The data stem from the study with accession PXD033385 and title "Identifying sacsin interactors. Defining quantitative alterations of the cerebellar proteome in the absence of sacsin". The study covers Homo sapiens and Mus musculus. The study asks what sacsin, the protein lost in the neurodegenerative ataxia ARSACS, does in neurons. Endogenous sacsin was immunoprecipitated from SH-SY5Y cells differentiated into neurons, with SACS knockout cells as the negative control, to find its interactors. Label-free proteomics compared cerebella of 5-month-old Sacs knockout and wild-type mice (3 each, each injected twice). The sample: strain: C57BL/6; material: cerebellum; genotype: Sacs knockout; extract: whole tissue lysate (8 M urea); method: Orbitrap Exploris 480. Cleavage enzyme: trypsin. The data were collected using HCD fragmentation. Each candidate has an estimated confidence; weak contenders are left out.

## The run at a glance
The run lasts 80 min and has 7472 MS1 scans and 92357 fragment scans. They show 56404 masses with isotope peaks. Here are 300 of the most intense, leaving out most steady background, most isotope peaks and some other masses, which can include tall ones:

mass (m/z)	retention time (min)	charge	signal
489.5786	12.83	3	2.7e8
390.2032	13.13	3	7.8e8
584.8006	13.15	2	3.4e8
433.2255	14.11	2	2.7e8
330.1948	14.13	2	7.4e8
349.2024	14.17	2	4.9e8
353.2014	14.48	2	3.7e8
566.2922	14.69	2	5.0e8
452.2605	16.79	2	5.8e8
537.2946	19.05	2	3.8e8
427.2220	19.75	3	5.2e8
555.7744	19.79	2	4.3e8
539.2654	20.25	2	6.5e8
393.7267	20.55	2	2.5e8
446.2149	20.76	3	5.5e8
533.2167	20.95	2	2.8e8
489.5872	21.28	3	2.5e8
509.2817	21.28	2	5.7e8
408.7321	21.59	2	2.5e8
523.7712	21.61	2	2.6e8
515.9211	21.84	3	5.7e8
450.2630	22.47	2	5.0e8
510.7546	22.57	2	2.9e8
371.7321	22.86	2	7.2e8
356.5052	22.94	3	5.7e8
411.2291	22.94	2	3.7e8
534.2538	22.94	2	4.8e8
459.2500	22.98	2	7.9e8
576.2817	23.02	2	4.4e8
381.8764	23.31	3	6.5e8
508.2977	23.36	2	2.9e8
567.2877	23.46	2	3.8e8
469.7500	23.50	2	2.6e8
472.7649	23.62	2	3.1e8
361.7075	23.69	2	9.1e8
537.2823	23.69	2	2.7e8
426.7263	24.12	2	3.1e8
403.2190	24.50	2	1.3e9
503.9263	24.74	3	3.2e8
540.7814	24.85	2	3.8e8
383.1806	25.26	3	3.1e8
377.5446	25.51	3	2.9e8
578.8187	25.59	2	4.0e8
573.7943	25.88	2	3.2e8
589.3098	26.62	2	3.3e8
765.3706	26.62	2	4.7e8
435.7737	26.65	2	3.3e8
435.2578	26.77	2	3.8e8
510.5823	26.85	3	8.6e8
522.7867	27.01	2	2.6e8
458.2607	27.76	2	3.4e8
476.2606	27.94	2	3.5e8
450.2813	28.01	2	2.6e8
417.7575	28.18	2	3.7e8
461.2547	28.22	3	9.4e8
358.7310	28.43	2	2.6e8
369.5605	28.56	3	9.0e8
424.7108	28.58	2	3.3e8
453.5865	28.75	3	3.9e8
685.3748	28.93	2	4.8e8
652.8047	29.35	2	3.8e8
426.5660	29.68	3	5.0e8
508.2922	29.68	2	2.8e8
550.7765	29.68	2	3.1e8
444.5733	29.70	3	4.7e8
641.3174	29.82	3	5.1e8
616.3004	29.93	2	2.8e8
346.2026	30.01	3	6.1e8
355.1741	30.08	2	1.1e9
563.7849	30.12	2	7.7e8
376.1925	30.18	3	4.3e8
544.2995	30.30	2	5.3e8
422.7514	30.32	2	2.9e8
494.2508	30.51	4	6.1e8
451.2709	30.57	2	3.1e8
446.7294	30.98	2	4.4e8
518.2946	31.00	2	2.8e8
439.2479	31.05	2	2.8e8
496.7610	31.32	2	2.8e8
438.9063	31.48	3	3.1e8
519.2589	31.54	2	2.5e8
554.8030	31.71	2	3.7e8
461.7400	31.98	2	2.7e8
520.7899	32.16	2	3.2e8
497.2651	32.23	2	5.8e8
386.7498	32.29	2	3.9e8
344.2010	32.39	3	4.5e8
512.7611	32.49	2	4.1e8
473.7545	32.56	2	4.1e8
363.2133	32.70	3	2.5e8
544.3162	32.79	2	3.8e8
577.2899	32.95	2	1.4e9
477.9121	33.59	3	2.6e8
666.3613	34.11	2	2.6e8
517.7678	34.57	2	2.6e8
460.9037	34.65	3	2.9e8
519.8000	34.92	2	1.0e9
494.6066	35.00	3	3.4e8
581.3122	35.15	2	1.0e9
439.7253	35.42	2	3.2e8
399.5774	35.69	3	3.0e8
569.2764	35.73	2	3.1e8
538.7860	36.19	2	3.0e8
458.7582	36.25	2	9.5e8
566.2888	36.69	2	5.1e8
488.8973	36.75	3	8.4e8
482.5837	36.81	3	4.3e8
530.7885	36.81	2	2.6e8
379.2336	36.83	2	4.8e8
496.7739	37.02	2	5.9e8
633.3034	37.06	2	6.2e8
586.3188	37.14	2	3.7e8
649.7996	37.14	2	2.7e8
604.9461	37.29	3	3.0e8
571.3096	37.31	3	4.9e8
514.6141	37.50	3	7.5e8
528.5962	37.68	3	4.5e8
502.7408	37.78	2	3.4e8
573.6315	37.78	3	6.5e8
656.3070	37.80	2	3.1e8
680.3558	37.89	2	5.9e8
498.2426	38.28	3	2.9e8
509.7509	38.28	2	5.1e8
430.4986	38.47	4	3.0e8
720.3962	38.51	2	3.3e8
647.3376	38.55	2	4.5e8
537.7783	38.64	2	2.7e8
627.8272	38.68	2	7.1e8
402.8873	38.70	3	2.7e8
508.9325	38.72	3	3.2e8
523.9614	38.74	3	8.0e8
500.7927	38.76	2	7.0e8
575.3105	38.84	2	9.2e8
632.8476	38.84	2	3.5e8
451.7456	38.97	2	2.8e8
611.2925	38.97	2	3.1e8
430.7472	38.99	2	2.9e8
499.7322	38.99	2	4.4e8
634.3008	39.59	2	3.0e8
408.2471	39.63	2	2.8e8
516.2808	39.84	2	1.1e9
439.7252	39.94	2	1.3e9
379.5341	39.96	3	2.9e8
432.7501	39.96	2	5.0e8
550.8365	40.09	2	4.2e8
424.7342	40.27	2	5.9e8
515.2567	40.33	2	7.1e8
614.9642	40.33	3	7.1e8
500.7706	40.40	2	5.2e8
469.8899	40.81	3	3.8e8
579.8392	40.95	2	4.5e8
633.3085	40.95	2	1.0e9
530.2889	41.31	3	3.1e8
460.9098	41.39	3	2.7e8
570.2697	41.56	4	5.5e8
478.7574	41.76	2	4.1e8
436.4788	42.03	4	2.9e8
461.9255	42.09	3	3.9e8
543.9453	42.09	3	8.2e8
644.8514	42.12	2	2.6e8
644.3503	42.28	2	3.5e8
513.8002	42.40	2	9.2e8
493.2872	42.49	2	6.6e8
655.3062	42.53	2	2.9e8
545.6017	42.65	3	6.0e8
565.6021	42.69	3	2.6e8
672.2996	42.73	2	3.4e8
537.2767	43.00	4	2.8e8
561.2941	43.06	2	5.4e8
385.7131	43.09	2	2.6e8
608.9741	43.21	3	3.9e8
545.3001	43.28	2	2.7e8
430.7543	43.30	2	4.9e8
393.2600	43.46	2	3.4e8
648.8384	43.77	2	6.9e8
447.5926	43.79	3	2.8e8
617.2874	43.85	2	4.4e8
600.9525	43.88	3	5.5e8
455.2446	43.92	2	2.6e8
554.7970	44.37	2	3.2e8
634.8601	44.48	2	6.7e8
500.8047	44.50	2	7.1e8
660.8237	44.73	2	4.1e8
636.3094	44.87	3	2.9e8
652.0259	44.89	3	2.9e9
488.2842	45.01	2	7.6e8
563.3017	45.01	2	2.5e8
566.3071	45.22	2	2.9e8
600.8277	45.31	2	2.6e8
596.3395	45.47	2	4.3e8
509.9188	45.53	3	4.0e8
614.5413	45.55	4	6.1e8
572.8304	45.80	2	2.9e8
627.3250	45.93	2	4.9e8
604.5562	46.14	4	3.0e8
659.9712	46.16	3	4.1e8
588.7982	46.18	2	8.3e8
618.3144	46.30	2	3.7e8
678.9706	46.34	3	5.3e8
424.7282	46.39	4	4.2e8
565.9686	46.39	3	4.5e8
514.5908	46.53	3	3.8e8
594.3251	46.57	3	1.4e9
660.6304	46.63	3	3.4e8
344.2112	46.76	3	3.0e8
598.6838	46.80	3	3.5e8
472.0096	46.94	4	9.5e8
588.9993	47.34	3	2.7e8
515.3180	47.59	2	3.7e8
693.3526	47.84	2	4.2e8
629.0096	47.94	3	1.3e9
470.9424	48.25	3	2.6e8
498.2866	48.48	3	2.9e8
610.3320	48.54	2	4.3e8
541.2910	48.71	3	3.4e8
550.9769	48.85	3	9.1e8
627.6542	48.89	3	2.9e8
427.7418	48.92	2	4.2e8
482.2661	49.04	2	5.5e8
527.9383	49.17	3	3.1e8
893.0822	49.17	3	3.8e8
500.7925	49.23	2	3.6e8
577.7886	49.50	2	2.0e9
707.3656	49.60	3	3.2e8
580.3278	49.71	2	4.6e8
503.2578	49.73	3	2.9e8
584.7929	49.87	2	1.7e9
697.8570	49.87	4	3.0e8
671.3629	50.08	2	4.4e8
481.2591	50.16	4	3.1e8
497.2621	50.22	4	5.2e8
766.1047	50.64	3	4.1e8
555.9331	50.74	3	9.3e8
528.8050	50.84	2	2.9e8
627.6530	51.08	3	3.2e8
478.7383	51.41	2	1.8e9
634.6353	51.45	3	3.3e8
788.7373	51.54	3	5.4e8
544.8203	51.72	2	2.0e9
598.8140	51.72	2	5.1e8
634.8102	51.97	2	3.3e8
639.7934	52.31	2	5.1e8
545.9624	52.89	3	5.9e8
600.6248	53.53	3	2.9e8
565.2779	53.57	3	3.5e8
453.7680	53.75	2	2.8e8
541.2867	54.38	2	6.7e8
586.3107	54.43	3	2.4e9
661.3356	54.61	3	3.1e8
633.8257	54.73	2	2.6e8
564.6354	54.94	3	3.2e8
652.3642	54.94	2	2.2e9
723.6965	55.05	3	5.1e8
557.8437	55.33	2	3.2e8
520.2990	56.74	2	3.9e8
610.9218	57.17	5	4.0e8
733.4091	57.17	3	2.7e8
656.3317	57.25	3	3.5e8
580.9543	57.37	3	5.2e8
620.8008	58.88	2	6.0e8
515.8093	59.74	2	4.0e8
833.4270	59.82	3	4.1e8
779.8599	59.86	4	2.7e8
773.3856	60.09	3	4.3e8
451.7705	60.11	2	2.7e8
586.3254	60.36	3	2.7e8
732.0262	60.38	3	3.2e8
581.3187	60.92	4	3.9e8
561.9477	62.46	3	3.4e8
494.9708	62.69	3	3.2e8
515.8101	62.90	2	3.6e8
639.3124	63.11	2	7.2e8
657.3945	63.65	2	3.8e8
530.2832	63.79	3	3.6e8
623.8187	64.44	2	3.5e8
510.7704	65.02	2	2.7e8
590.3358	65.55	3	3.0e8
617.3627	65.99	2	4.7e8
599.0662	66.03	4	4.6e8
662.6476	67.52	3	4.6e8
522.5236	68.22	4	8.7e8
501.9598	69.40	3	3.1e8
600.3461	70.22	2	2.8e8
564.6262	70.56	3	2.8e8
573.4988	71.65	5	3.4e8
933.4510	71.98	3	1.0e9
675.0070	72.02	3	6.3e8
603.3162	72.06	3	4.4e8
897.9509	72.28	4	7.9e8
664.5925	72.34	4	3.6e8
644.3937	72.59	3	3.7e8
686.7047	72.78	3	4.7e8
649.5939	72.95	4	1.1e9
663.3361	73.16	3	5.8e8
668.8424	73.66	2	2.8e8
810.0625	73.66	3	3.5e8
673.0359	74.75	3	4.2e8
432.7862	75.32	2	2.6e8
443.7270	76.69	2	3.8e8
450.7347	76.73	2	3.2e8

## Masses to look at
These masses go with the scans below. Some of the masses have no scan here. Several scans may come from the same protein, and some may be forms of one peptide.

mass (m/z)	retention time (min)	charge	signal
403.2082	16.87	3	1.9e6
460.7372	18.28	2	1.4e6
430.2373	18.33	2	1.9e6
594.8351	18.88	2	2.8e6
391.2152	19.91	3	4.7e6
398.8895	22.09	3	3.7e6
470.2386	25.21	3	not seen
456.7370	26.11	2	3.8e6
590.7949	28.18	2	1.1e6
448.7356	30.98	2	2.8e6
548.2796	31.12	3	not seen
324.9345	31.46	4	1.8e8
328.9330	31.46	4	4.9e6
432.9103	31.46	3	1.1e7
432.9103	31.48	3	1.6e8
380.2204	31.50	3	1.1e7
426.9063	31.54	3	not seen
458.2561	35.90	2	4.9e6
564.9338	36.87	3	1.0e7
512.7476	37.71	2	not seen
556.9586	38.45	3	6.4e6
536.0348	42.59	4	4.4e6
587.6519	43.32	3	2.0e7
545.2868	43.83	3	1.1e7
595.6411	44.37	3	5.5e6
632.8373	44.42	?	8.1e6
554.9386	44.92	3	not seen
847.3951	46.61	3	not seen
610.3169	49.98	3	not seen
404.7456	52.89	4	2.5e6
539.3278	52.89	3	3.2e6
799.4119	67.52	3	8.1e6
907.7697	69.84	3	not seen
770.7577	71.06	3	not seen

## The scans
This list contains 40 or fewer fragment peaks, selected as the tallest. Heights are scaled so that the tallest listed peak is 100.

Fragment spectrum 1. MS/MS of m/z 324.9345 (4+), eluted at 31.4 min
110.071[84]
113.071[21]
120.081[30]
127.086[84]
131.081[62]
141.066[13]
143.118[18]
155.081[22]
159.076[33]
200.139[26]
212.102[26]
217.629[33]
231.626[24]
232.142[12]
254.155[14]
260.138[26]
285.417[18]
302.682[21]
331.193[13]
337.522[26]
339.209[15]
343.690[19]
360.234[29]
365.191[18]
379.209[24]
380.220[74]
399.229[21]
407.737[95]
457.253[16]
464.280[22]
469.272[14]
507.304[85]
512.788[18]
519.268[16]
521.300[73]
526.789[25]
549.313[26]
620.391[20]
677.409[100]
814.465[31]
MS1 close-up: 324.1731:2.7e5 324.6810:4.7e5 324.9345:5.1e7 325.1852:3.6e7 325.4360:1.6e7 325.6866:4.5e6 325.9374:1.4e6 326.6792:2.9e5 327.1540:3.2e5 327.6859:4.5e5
Peak labels:
mz,ion
110.071,imm(H)
120.081,imm(F)
127.086,internal GP-28
131.081,a2
141.066,b2-18
155.081,internal GP
159.076,b2
212.102,internal PN
254.155,y4^2+
285.417,y10^4+
339.209,y6^2+
360.234,y3
365.191,internal NLH
380.220,y10^3+
399.229,y11^3+
407.737,y7^2+
464.280,y8^2+
507.304,y4
512.788,y9-17^2+
519.268,internal PNLHG
521.300,y9^2+
620.391,y5
677.409,y6
814.465,y7
Match: TGPNLHGLFGRK [firm, 99%]

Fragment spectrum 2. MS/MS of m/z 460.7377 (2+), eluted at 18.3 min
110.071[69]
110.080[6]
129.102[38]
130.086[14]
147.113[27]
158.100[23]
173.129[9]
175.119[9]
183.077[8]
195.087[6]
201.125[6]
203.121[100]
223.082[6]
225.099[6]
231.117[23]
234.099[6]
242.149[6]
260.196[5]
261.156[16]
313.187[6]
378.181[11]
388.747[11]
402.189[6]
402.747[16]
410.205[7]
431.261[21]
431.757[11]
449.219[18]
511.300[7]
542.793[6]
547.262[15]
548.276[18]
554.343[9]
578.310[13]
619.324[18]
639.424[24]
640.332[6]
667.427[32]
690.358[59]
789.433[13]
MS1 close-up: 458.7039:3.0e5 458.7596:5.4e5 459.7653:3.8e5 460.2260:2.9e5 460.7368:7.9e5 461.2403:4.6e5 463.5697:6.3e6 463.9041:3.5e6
Peak labels:
mz,ion
129.102,y1-18
130.086,y1-17
147.113,y1
201.125,y2-17
203.121,a2
231.117,b2
242.149,internal VAA
313.187,internal AAVA
378.181,y3
449.219,y4
619.324,y6
690.358,y7
789.433,y8
Match: MVAAVAC[Carbamidomethyl]AK [firm, 99%]

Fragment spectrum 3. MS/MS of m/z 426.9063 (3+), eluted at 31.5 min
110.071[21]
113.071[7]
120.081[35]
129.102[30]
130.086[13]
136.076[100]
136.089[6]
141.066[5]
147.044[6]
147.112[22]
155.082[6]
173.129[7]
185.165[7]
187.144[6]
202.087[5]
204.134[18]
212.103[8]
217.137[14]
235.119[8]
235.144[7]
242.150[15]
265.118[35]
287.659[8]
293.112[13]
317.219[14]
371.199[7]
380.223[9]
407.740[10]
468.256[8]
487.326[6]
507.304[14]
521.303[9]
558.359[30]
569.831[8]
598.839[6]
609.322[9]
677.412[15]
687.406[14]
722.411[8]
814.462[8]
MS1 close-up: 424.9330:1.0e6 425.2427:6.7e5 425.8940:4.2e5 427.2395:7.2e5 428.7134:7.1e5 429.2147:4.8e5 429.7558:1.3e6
Relative to scan 1, this peptide measures about 18.01 Da lighter. Recurring here: scan 1's y4, y6, y7^2+, y9^2+ and y10^3+. Moved by the same mass: that scan's b2 to 141.066.
Peak labels:
mz,ion
110.071,imm(H)
113.071,a2
120.081,imm(F)
129.102,y1-18
130.086,y1-17
141.066,b2
147.112,y1
380.223,y10^3+
407.740,y7^2+
507.304,y4
521.303,y9^2+
569.831,y10^2+
677.412,y6
Match: T[Dehydrated]GPNLHGLFGRK [good, 90%]

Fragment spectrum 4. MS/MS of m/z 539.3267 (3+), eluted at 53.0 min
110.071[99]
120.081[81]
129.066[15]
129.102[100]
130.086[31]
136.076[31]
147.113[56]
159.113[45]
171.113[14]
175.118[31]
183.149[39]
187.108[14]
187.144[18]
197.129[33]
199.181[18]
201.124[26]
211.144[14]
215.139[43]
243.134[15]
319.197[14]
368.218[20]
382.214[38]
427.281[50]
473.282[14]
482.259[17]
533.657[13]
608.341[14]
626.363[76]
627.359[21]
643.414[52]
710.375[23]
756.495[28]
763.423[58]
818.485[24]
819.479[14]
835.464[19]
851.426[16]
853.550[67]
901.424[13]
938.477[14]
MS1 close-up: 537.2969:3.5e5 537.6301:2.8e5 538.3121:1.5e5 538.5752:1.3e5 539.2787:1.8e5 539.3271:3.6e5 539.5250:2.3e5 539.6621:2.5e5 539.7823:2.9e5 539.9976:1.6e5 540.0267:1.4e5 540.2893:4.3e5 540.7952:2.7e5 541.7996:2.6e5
Peak labels:
mz,ion
110.071,imm(H)
175.118,y1
382.214,b7^2+
427.281,y7^2+
533.657,precursor-17^3+
608.341,b11^2+
626.363,b6
643.414,y5
756.495,y6
763.423,b7
853.550,y7
Match: RLLAGDHPIELLLR [good, 90%]

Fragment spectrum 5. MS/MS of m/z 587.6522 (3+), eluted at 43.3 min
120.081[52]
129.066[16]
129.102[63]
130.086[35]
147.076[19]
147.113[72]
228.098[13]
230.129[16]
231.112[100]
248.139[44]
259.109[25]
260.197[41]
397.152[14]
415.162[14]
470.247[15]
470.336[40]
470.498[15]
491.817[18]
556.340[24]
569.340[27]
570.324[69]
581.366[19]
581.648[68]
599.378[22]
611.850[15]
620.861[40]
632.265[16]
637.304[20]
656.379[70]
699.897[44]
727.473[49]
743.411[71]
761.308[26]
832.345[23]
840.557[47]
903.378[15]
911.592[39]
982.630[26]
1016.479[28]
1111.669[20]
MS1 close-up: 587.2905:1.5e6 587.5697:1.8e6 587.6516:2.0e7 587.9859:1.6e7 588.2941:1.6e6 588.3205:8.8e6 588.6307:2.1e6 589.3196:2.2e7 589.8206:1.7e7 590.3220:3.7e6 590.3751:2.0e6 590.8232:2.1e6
Peak labels:
mz,ion
120.081,imm(F)
129.102,y1-18
130.086,y1-17
147.113,y1
248.139,a2
259.109,b2-17
260.197,y2
470.336,y4
491.817,y9^2+
556.340,y10^2+
581.366,y5-18
581.648,precursor-18^3+
599.378,y5
611.850,y11-18^2+
620.861,y11^2+
632.265,b6-18
637.304,b12-18^2+
656.379,y12^2+
699.897,y13^2+
727.473,y6
743.411,y14^2+
761.308,b7-18
832.345,b8-18
840.557,y7
903.378,b9-18
911.592,y8
982.630,y9
1111.669,y10
Match: QFSSAEEAALKEPIIK [firm, 99%]

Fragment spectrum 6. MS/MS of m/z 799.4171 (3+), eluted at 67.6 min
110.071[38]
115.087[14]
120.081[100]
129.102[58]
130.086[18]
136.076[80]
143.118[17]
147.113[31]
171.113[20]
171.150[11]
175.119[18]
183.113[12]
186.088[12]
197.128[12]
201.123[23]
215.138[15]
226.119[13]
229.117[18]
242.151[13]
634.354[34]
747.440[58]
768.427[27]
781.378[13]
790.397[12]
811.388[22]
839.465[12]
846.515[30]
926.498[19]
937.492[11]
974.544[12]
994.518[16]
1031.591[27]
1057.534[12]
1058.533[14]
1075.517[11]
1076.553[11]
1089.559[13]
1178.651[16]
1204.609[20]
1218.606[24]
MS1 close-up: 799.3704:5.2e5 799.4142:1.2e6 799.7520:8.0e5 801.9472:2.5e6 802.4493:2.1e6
Peak labels:
mz,ion
120.081,imm(F)
136.076,imm(Y)
175.119,y1
186.088,internal NA
197.128,internal TI-18
201.123,a2
215.138,internal TI
229.117,b2
634.354,y6
747.440,y7
846.515,y8
926.498,b9
1031.591,y10
1089.559,b10
1178.651,y11
1218.606,b11
Match: LDVSKPTNAYEFGQVLSTISAR [good, 90%]

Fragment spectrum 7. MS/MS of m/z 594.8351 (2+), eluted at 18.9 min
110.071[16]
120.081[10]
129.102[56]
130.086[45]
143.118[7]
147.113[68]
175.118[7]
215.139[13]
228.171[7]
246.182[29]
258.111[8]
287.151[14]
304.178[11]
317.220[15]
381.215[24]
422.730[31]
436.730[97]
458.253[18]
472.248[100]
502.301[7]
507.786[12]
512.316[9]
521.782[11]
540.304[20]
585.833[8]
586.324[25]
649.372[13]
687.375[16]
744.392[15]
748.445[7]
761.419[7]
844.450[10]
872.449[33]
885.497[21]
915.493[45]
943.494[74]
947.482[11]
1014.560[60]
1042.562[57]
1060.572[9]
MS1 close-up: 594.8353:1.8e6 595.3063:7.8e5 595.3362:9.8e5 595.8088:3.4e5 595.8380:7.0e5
Peak labels:
mz,ion
110.071,imm(H)
120.081,imm(F)
129.102,y1-18
130.086,y1-17
147.113,y1
228.171,y2-18
246.182,y2
287.151,b2-17
304.178,b2
317.220,y3
436.730,b7^2+
472.248,b8^2+
502.301,y5
521.782,b9^2+
540.304,b4
585.833,precursor-18^2+
586.324,precursor-17^2+
649.372,y6
687.375,b5
744.392,b6
748.445,y7
872.449,b7
885.497,y8
915.493,a8
943.494,b8
1014.560,a9
1042.562,b9
Match: FRHVFGQAVK [firm, 99%]

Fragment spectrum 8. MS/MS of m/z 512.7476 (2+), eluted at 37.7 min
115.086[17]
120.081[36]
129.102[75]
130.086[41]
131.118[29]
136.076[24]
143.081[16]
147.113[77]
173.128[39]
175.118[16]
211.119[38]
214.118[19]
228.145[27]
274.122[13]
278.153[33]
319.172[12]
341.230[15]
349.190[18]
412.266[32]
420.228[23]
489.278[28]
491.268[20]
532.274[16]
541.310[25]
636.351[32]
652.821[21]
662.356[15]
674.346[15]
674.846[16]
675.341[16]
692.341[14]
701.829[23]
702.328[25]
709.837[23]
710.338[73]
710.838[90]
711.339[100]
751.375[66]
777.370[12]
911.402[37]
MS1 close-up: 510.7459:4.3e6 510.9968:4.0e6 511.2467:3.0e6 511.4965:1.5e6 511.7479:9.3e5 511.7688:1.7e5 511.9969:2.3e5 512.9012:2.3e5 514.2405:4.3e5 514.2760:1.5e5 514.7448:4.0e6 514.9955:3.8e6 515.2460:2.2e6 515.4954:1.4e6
Peak labels:
mz,ion
120.081,imm(F)
175.118,y1
274.122,b2
319.172,y3
489.278,y5
636.351,y6
751.375,y7
911.402,y8
Match: LC[Carbamidomethyl]DFGISGR [firm, 99%]

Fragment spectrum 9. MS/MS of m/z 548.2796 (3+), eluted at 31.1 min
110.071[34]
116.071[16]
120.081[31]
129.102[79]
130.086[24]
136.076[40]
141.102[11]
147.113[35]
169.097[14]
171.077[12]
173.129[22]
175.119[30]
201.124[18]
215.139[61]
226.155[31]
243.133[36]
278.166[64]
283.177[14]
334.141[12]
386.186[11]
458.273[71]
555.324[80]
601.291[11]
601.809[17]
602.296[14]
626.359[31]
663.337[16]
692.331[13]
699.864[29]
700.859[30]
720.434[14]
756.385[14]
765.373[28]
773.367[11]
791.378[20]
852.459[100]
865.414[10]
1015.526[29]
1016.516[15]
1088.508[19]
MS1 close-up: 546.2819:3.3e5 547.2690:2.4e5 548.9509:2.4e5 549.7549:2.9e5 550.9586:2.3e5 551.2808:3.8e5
Peak labels:
mz,ion
136.076,imm(Y)
141.102,internal AP-28
169.097,internal AP
175.119,y1
215.139,a2
226.155,internal PK
243.133,b2
278.166,y5^2+
283.177,internal GPK
386.186,internal CGPK
458.273,y4
555.324,y5
626.359,y6
692.331,y13-17^2+
700.859,y13^2+
765.373,y14^2+
773.367,b7-18
791.378,b7
852.459,y8
1015.526,y9
1088.508,b10
Match: IECGPKYPEAPPSVR [firm, 99%]

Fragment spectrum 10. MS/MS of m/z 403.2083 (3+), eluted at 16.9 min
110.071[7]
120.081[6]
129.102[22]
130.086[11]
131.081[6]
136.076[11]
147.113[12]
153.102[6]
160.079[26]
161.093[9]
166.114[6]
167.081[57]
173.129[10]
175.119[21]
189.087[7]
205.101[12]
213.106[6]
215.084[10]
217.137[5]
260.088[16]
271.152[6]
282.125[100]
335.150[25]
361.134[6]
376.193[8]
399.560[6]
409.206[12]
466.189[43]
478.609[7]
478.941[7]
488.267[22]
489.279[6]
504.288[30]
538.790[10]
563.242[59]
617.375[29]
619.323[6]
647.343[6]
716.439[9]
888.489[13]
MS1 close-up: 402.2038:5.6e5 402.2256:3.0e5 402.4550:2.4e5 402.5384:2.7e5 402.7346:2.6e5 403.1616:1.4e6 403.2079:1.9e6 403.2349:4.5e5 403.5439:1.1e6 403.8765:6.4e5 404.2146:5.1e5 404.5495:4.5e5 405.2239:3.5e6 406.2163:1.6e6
Peak labels:
mz,ion
129.102,y1-18
130.086,y1-17
147.113,y1
205.101,a2
215.084,b2-18
260.088,internal SGD
361.134,internal TSGD
488.267,y9^2+
504.288,y4
538.790,y10^2+
617.375,y5
716.439,y6
888.489,y8
Match: MTSGDVLSNRK [firm, 99%]

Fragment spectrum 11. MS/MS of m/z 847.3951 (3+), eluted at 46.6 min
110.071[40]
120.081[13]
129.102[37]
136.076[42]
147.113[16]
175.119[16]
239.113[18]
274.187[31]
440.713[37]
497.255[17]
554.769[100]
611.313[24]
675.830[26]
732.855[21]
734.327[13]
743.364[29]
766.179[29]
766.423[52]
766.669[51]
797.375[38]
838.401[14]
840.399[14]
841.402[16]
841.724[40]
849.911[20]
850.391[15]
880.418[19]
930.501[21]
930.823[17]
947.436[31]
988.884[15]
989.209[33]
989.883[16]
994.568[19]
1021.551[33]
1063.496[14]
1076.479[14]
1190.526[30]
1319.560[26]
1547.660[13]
Peak labels:
mz,ion
110.071,imm(H)
175.119,y1
440.713,b7^2+
497.255,b8^2+
554.769,b9^2+
611.313,b10^2+
675.830,b11^2+
732.855,b12^2+
734.327,y6
743.364,b6
797.375,b13^2+
838.401,b14-17^2+
841.402,precursor-18^3+
841.724,precursor-17^3+
880.418,b7
947.436,y8
1076.479,y9
1190.526,y10
1319.560,y11
1547.660,y13
Match: NRINNMHLDIENEVNNEMANR [firm, 99%]

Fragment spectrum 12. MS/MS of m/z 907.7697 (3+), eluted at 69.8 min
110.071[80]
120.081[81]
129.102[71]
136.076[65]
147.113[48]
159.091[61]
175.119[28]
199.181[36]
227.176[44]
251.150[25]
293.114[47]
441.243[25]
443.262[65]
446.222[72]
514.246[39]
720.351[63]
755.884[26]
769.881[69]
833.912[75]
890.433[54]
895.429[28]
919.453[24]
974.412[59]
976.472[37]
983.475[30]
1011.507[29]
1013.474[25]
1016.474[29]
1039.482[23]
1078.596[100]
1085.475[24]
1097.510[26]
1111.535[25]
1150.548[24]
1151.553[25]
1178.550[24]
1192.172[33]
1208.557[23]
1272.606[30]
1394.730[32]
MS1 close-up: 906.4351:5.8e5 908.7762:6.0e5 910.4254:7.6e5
Peak labels: -
Match: not identified

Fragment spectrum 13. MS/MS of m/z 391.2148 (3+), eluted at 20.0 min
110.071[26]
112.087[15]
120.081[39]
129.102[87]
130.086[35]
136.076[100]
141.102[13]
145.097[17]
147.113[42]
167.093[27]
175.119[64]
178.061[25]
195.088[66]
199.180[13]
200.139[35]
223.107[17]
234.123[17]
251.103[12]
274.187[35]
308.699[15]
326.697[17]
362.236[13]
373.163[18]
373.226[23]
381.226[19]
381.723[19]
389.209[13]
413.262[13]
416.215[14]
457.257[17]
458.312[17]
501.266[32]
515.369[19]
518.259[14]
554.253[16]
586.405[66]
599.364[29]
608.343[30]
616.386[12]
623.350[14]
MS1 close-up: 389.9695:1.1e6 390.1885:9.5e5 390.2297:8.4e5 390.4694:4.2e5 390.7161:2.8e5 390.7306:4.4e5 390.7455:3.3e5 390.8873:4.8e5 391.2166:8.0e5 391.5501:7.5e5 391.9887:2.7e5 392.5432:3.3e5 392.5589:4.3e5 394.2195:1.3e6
Peak labels:
mz,ion
129.102,y1-18
130.086,y1-17
147.113,y1
167.093,y3^2+
200.139,a2
416.215,y8^2+
501.266,y5
Match: NILDSKPAAN[Deamidated]K [tentative, 50%]

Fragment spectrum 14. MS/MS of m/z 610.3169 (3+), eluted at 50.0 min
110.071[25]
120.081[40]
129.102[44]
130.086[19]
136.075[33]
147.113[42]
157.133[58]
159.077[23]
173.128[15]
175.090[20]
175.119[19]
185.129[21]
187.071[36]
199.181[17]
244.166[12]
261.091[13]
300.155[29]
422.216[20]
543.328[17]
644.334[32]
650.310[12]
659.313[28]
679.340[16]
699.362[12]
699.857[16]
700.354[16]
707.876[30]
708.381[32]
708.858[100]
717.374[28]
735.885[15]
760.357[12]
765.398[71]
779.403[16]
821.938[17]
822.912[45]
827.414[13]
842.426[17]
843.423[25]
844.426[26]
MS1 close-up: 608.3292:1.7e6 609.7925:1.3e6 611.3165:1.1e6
Peak labels:
mz,ion
129.102,y1-18
130.086,y1-17
147.113,y1
159.077,a2
187.071,b2
300.155,b3
644.334,y11^2+
699.857,y12-18^2+
700.354,y12-18^2+ M+1
708.858,y12^2+
765.398,y13^2+
821.938,y14^2+
Match: DALLETVNRLQGENEK [good, 90%]

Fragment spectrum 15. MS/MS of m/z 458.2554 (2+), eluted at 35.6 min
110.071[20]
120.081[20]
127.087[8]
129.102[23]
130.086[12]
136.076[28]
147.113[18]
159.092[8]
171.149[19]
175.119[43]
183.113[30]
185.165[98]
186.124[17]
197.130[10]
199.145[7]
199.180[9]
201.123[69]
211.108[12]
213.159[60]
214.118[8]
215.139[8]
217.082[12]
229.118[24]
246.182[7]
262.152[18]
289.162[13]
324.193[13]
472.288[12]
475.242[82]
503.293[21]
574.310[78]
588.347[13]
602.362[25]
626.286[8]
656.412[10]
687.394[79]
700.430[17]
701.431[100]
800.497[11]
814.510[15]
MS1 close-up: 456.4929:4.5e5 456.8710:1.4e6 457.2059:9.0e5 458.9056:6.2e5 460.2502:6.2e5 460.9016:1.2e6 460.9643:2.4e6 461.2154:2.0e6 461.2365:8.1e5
Peak labels:
mz,ion
159.092,imm(W)
175.119,y1
201.123,a2
211.108,b2-18
229.118,b2
289.162,y2
324.193,b3-18
475.242,y3
574.310,y4
687.394,y5
Match: EVIVWNR [firm, 98%]

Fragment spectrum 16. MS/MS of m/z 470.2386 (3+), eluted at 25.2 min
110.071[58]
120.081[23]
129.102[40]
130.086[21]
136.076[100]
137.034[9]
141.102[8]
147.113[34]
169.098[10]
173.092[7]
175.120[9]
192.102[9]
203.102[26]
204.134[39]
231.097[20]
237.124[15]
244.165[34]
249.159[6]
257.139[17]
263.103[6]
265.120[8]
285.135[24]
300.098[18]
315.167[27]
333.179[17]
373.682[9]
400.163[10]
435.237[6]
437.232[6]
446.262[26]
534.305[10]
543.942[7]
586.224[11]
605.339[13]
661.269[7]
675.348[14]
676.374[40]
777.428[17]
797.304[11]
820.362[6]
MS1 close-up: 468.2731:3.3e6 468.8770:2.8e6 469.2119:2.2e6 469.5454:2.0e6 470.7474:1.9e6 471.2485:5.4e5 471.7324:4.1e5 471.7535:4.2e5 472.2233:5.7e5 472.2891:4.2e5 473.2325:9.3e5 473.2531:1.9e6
Peak labels: -
Match: no peptide assigned
Part of the spectrum fits: YTAAVPYR, 2+, precursor 470.75. Ions: y1 175.120, b2 265.120, y3 435.237, y4 534.305, y5 605.339, y6 676.374, y7 777.428

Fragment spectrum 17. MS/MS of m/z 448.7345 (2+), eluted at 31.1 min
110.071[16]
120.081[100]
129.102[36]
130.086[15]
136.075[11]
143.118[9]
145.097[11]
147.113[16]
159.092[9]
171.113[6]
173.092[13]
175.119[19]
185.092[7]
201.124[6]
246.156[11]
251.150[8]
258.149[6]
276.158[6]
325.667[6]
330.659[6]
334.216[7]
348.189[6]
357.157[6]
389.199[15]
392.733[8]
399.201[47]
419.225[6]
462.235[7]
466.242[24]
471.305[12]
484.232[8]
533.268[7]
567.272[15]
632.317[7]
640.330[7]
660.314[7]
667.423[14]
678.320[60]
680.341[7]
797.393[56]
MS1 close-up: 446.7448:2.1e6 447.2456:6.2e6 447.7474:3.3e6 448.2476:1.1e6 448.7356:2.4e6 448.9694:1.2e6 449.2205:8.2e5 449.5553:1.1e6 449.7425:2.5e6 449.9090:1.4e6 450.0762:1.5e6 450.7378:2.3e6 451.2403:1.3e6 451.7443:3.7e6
Peak labels:
mz,ion
120.081,imm(F)
175.119,y1
185.092,internal TT[Dehydrated]
325.667,y6^2+
348.189,b3
399.201,y7^2+
466.242,y4
632.317,y6-18
797.393,y7
Match: VFTT[Dehydrated]GFSR [tentative, 60%]; VFT[Dehydrated]TGFSR [speculative, 30%]
Localization is not certain.

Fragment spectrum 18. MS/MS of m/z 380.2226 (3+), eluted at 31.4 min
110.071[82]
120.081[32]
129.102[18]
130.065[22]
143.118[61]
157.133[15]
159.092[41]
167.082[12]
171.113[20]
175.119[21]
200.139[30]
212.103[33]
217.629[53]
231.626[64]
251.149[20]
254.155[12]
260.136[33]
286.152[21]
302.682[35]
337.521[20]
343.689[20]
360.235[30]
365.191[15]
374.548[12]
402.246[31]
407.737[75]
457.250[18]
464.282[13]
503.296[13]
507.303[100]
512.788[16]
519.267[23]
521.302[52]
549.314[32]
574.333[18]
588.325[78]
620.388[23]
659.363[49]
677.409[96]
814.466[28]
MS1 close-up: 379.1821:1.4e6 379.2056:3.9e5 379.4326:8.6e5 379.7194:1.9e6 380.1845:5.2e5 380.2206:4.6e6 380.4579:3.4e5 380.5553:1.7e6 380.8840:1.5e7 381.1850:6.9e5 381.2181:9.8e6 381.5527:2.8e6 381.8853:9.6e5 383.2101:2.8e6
Compared with scan 1, the neutral mass is about 158.06 Da lighter. Shared peaks include that scan's y4, y4^2+, y5, y6, y7, y7^2+, y8^2+ and y9^2+.
Peak labels:
mz,ion
110.071,imm(H)
120.081,imm(F)
129.102,y1-18
143.118,internal GL-28
171.113,internal GL
212.103,b2
231.626,b4^2+
251.149,internal LH
254.155,y4^2+
260.136,b5^2+
360.235,y3
365.191,internal NLH
374.548,precursor-17^3+
407.737,y7^2+
464.282,y8^2+
507.303,y4
512.788,y9-17^2+
519.267,b5
521.302,y9^2+
620.388,y5
677.409,y6
814.466,y7
Match: PNLHGLFGRK [good, 90%]

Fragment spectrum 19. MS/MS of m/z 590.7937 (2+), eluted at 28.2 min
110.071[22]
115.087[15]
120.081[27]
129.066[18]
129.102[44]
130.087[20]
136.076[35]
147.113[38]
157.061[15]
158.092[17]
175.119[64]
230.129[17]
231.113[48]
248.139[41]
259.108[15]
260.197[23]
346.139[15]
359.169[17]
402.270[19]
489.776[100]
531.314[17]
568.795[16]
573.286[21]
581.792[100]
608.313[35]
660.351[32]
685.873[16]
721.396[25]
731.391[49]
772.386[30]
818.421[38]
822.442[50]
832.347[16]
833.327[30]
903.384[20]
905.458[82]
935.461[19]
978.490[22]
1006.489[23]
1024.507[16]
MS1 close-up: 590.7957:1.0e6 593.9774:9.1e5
Relative to scan 5, the neutral mass is about 580.36 Da lighter. Recurring here: scan 5's y1 and y2. Shifted by that mass: that scan's y9 to 402.270 (y4 here), y10 to 531.314 (y5 here).
Peak labels:
mz,ion
120.081,imm(F)
129.102,y1-18
130.087,y1-17
147.113,y1
248.139,a2
259.108,b2-17
260.197,y2
346.139,b3-17
402.270,y4
531.314,y5
581.792,precursor-18^2+
660.351,y6
731.391,y7
818.421,y8
832.347,b8-18
833.327,b8-17
903.384,b9-18
905.458,y9
Match: QFSSAEEAALK [firm, 99%]

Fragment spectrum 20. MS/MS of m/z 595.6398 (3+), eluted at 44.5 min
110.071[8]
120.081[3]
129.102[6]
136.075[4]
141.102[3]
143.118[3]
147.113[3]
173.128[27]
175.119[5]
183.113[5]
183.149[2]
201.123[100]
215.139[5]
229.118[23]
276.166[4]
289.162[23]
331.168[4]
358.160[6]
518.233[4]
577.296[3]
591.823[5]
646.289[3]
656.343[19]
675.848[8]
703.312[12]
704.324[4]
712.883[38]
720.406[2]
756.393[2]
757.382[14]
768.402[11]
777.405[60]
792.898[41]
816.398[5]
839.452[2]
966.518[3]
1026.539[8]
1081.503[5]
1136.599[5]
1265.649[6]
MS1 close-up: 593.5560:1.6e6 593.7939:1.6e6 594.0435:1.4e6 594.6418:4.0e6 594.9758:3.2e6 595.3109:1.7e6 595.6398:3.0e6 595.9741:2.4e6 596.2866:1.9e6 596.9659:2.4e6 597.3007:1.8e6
Peak labels:
mz,ion
120.081,imm(F)
136.075,imm(Y)
173.128,a2
175.119,y1
183.113,b2-18
201.123,b2
675.848,y11^2+
757.382,y12^2+
792.898,y13^2+
1081.503,y9
Match: SLAYLRPYQGQEFGR [good, 90%]
Likely also present: DLEIERPILGQNDNR, 3+, precursor 594.64. Ions: b2 229.118, y2 289.162, b3 358.160, y4 518.233, y5 646.289, y6 703.312, b6 756.393, y7 816.398, b8 966.518

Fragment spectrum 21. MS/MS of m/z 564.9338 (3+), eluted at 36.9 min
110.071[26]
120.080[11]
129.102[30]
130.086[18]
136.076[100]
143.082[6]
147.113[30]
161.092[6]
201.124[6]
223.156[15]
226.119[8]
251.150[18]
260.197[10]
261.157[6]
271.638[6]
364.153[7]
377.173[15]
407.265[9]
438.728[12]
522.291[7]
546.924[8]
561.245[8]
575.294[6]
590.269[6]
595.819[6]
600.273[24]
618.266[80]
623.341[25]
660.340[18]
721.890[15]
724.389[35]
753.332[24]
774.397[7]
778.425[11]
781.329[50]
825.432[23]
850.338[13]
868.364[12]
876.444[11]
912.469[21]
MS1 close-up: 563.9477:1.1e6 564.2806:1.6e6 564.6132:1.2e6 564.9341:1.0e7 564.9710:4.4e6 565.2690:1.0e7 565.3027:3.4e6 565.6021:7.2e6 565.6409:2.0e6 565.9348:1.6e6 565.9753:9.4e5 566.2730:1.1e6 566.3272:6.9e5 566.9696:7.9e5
Peak labels:
mz,ion
120.080,imm(F)
129.102,y1-18
130.086,y1-17
136.076,imm(Y)
147.113,y1
260.197,y2
364.153,internal TDF
407.265,y3
522.291,y4
561.245,b5
590.269,a6
618.266,b6
623.341,y5
724.389,y6
753.332,a7
781.329,b7
825.432,y7
868.364,b8
912.469,y8
Match: TRDMGGYSTTTDFIK [firm, 99%]

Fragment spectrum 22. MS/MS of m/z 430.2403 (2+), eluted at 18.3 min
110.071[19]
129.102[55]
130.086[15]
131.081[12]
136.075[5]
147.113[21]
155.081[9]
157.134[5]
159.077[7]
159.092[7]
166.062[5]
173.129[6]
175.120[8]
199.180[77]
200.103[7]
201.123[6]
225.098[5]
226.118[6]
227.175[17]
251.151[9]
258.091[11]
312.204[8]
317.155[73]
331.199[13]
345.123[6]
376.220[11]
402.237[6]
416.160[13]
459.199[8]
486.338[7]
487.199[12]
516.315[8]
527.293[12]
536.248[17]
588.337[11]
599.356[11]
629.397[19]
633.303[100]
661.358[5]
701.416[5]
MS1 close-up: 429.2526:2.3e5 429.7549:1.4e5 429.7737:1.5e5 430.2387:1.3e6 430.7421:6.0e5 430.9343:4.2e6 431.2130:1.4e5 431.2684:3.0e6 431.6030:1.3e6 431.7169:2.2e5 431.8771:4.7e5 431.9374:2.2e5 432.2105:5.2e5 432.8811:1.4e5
Peak labels:
mz,ion
129.102,y1-18
130.086,y1-17
131.081,internal SA-28
147.113,y1
159.077,internal SA
199.180,a2
201.123,y2-17
227.175,b2
258.091,internal PC[Carbamidomethyl]
317.155,y6^2+
345.123,internal PC[Carbamidomethyl]S
376.220,y4
416.160,internal PC[Carbamidomethyl]SA
487.199,internal PC[Carbamidomethyl]SAA
536.248,y5
633.303,y6
Match: LLPC[Carbamidomethyl]SAAK [good, 95%]

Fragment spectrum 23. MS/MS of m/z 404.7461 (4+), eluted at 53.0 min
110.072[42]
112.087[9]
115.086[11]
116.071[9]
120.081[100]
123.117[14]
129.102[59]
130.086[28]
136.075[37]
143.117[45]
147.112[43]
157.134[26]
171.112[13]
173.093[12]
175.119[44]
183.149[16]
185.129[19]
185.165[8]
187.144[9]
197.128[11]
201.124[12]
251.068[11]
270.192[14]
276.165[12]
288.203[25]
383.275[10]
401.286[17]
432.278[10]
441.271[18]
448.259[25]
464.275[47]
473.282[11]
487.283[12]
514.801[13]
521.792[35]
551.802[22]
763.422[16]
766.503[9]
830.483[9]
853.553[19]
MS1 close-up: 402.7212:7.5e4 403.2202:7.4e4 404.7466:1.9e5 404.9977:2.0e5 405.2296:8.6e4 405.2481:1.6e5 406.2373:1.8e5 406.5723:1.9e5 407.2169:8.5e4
The same neutral mass as scan 4, in a different charge state and at about the same time. Recurring here: that scan's b7, y1 and y7.
Peak labels:
mz,ion
110.072,imm(H)
112.087,imm(R-17)
175.119,y1
270.192,b2
288.203,y2
383.275,b3
401.286,y3
487.283,b9^2+
551.802,b10^2+
763.422,b7
853.553,y7
Match: RLLAGDHPIELLLR [firm, 99%]

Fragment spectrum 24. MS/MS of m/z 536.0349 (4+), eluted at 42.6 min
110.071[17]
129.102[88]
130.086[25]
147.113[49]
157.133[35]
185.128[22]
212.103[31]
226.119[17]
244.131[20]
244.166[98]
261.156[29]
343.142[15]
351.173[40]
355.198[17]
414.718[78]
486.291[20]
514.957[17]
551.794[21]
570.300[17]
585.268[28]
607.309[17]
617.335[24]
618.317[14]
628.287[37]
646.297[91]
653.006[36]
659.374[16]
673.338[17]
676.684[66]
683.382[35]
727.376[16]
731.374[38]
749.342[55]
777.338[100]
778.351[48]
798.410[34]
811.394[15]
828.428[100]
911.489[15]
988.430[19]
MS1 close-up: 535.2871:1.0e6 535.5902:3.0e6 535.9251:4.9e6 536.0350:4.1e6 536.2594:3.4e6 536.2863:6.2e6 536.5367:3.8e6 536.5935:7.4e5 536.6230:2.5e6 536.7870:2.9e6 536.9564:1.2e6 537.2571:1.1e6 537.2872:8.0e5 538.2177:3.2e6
Peak labels:
mz,ion
129.102,y1-18
130.086,y1-17
147.113,y1
157.133,a2
185.128,b2
244.131,y2-17
261.156,y2
551.794,y10^2+
607.309,y11-17^2+
653.006,y17^3+
659.374,y6
673.338,y12^2+
676.684,y18^3+
683.382,b6
911.489,b8
Match: IALRNDLDQAEDKADVLNK [firm, 99%]
Likely also present: MDRGVSMPNMLEPK, 3+, precursor 535.59. Ions: y2 244.166, y4 486.291, y5 617.335, b6 646.297, y6 731.374, b7 777.338, y7 828.428, b9 988.430

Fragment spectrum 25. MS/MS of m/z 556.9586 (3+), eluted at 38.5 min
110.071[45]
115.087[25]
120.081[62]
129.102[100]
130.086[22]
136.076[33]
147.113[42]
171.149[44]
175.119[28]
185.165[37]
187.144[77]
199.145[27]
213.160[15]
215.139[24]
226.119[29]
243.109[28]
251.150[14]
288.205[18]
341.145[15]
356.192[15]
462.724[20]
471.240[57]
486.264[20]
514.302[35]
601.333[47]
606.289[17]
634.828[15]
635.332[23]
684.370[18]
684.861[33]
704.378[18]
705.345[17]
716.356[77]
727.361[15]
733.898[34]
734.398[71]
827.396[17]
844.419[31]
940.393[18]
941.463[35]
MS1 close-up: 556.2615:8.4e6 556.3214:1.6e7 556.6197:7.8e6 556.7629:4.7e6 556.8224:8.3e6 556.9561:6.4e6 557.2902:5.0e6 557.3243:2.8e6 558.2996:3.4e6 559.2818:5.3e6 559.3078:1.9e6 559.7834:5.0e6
Peak labels:
mz,ion
175.119,y1
187.144,a2
215.139,b2
288.205,y2
341.145,internal PQD
356.192,internal LNQ
462.724,y8-17^2+
471.240,y8^2+
514.302,y4
601.333,y5
716.356,y6
827.396,y7-17
844.419,y7
941.463,y8
Match: TLNQLGTPQDSPELR [firm, 99%]

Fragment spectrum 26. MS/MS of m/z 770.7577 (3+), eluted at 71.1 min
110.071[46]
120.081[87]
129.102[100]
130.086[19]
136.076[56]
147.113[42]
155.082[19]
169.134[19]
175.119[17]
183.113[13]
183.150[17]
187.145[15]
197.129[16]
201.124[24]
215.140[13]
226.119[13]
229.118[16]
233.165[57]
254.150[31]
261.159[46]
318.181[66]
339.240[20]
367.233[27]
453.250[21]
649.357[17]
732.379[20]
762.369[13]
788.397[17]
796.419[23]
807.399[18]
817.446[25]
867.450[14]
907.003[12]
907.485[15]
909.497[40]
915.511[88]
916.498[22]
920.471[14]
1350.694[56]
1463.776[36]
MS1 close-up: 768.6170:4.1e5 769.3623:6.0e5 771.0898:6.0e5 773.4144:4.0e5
Peak labels:
mz,ion
120.081,imm(F)
129.102,y1-18
130.086,y1-17
136.076,imm(Y)
147.113,y1
169.134,internal PV-28
197.129,internal PV
233.165,a2
254.150,internal PVG
261.159,b2
318.181,b3
367.233,internal PVGI
649.357,y6
796.419,y7
817.446,y16^2+
907.003,y18-17^2+
909.497,y8
915.511,y18^2+
1350.694,y13
1463.776,y14
Match: IFGYPVGIIGNNGVLFSESAKK [good, 90%]

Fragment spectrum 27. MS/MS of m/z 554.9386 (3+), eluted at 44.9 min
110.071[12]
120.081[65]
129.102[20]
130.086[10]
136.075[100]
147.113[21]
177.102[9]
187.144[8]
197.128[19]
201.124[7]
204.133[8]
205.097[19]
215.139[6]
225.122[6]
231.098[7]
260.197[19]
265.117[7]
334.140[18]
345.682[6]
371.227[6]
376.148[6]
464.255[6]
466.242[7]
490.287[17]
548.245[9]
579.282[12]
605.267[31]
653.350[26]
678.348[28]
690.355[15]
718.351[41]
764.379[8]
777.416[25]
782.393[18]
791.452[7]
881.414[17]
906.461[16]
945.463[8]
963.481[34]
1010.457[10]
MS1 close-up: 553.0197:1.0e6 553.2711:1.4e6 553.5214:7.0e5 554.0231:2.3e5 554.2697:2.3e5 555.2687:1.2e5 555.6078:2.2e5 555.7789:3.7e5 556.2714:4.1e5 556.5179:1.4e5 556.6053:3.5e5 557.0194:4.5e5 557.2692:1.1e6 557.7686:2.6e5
Peak labels:
mz,ion
129.102,y1-18
130.086,y1-17
147.113,y1
718.351,y13^2+
777.416,y7
Match: PENESVQTSAETNKK at M+1 [speculative, 25%]

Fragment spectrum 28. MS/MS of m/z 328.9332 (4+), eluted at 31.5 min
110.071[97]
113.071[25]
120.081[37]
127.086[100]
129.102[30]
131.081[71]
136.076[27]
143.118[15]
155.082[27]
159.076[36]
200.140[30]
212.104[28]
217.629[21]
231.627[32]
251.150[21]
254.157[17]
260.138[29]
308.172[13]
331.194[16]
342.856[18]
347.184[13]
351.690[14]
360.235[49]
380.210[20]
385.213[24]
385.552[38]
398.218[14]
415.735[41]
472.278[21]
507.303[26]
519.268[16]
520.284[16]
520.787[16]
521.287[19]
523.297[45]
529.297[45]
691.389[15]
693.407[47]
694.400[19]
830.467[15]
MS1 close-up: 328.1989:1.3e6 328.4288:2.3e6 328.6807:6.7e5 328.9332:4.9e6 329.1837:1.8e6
Peak labels:
mz,ion
110.071,imm(H)
120.081,imm(F)
127.086,internal GP-28
129.102,y1-18
131.081,a2
155.082,internal GP
159.076,b2
212.104,internal PN
254.157,y4^2+
360.235,y3
385.552,y10^3+
415.735,y7^2+
472.278,y8^2+
507.303,y4
520.787,y9-17^2+
521.287,y9-17^2+ M+1
529.297,y9^2+
830.467,y7
Match: TGPNLH[Oxidation]GLFGRK [speculative, 25%]

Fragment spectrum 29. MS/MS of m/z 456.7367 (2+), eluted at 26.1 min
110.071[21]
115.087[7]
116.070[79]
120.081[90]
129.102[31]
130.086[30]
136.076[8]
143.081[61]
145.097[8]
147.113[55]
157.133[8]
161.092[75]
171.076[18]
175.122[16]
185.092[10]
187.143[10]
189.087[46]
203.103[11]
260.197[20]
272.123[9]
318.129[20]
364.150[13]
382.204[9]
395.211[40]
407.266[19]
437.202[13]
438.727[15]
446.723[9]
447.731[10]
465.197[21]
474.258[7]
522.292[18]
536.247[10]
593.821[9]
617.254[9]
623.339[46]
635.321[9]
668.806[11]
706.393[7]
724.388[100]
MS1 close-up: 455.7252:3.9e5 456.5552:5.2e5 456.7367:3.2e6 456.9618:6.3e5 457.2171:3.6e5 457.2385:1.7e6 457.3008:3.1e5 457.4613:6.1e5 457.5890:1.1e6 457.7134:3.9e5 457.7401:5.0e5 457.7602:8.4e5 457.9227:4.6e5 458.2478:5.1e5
Against scan 21, this peptide measures about 780.32 Da lighter. Shared peaks include scan 21's y1, y2, y3, y4, y5 and y6.
Peak labels:
mz,ion
120.081,imm(F)
129.102,y1-18
130.086,y1-17
147.113,y1
161.092,a2
171.076,b2-18
185.092,internal TT-18
189.087,b2
203.103,internal TT
260.197,y2
272.123,b3-18
318.129,internal TTD
364.150,internal TDF
407.266,y3
447.731,precursor-18^2+
465.197,internal TTDF
522.292,y4
623.339,y5
724.388,y6
Match: STTTDFIK [firm, 99%]

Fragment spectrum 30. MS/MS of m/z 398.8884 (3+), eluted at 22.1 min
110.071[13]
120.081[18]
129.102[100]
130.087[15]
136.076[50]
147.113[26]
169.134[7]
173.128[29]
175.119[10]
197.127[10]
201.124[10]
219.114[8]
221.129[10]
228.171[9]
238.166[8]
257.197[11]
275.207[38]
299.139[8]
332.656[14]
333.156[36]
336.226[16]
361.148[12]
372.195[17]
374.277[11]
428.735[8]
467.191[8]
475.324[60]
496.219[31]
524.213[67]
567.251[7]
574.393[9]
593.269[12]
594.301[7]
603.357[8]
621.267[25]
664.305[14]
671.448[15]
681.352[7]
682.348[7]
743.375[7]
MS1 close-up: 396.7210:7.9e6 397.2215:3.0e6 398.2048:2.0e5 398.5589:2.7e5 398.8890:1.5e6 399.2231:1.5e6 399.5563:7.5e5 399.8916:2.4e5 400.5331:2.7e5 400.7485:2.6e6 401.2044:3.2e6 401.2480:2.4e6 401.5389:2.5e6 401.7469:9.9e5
Peak labels:
mz,ion
129.102,y1-18
130.087,y1-17
136.076,imm(Y)
147.113,y1
169.134,internal PV-28
173.128,internal VT-28
197.127,internal PV
201.124,internal VT
228.171,internal VK
238.166,y4^2+
257.197,y2-18
275.207,y2
333.156,a4
336.226,y6^2+
361.148,b4
374.277,y3
467.191,internal GT[Dehydrated]YY
475.324,y4
496.219,a5
524.213,b5
574.393,y5
593.269,a6
621.267,b6
671.448,y6
Match: GGT[Dehydrated]YYPVTVKK [fair, 80%]

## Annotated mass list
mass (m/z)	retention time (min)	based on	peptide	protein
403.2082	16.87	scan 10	MTSGDVLSNRK	Bpnt2
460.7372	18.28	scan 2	MVAAVAC[Carbamidomethyl]AK	Mccc2
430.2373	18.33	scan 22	LLPC[Carbamidomethyl]SAAK	Kcnip4
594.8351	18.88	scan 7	FRHVFGQAVK	Coro1c
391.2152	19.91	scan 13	NILDSKPAAN[Deamidated]K (uncertain)	Coro1c, if the peptide is right
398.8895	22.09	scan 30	GGT[Dehydrated]YYPVTVKK (uncertain)	Mccc2, if the peptide is right
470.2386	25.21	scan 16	not assigned	-
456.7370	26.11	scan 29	STTTDFIK	Idh3b
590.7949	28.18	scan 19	QFSSAEEAALK	Mccc2
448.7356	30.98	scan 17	VFTT[Dehydrated]GFSR (site uncertain)	Coro1c (or a close relative)
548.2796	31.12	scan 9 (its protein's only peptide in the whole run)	IECGPKYPEAPPSVR	Ube2v1 (rests on one peptide)
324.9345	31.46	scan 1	TGPNLHGLFGRK	Cycs
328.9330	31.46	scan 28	TGPNLH[Oxidation]GLFGRK (only a guess)	Cycs, if the peptide is right
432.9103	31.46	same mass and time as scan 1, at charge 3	TGPNLHGLFGRK	Cycs
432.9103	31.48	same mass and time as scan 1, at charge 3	TGPNLHGLFGRK	Cycs
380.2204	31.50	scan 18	PNLHGLFGRK	Cycs
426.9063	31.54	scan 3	T[Dehydrated]GPNLHGLFGRK	Cycs
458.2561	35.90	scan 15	EVIVWNR	Bpnt2
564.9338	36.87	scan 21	TRDMGGYSTTTDFIK	Idh3b
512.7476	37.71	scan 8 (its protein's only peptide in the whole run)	LC[Carbamidomethyl]DFGISGR	Map2k7 (rests on one peptide)
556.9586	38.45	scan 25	TLNQLGTPQDSPELR	Stx7
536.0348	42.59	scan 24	IALRNDLDQAEDKADVLNK	Rabgap1l (or a close relative)
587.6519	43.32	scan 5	QFSSAEEAALKEPIIK	Mccc2
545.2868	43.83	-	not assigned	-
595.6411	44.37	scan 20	SLAYLRPYQGQEFGR	Nbas
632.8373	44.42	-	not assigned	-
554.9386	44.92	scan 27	PENESVQTSAETNKK at M+1 (only a guess)	-
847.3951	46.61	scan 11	NRINNMHLDIENEVNNEMANR	Cyria
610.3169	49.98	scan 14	DALLETVNRLQGENEK	Gcc2
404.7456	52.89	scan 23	RLLAGDHPIELLLR	Sparcl1
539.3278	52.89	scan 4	RLLAGDHPIELLLR	Sparcl1
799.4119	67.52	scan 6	LDVSKPTNAYEFGQVLSTISAR	Spag1
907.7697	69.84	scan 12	not assigned	-
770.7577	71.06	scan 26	IFGYPVGIIGNNGVLFSESAKK	Mccc2

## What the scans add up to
- Scans 1, 3 and 18: 2 peptides of Cytochrome c, somatic (Cycs, P62897). These scans cover residues 29-40 of its 105 residues. Scan 28 may belong here too.
- Scans 2, 5, 19 and 26: 4 peptides of Methylcrotonoyl-CoA carboxylase beta chain, mitochondrial (Mccc2, Q3ULD5). These scans cover residues 362-383, 425-433 and 496-511 of its 563 residues. Scan 30 may belong here too.
- Scans 7 and 17: 2 peptides of Coronin-1C (Coro1c, Q9WUM4). These scans cover residues 10-19 and 232-239 of its 474 residues. 1 of the peptides could also come from a close relative. Scan 13 may belong here too.
- Scans 10 and 15: 2 peptides of Golgi-resident adenosine 3',5'-bisphosphate 3'-phosphatase (Bpnt2, Q80V26). These scans cover residues 104-114 and 140-146 of its 356 residues.
- Scans 21 and 29: 2 peptides of Isocitrate dehydrogenase [NAD] subunit, mitochondrial (Idh3b, Q91VA7). These scans cover residues 359-373 of its 384 residues.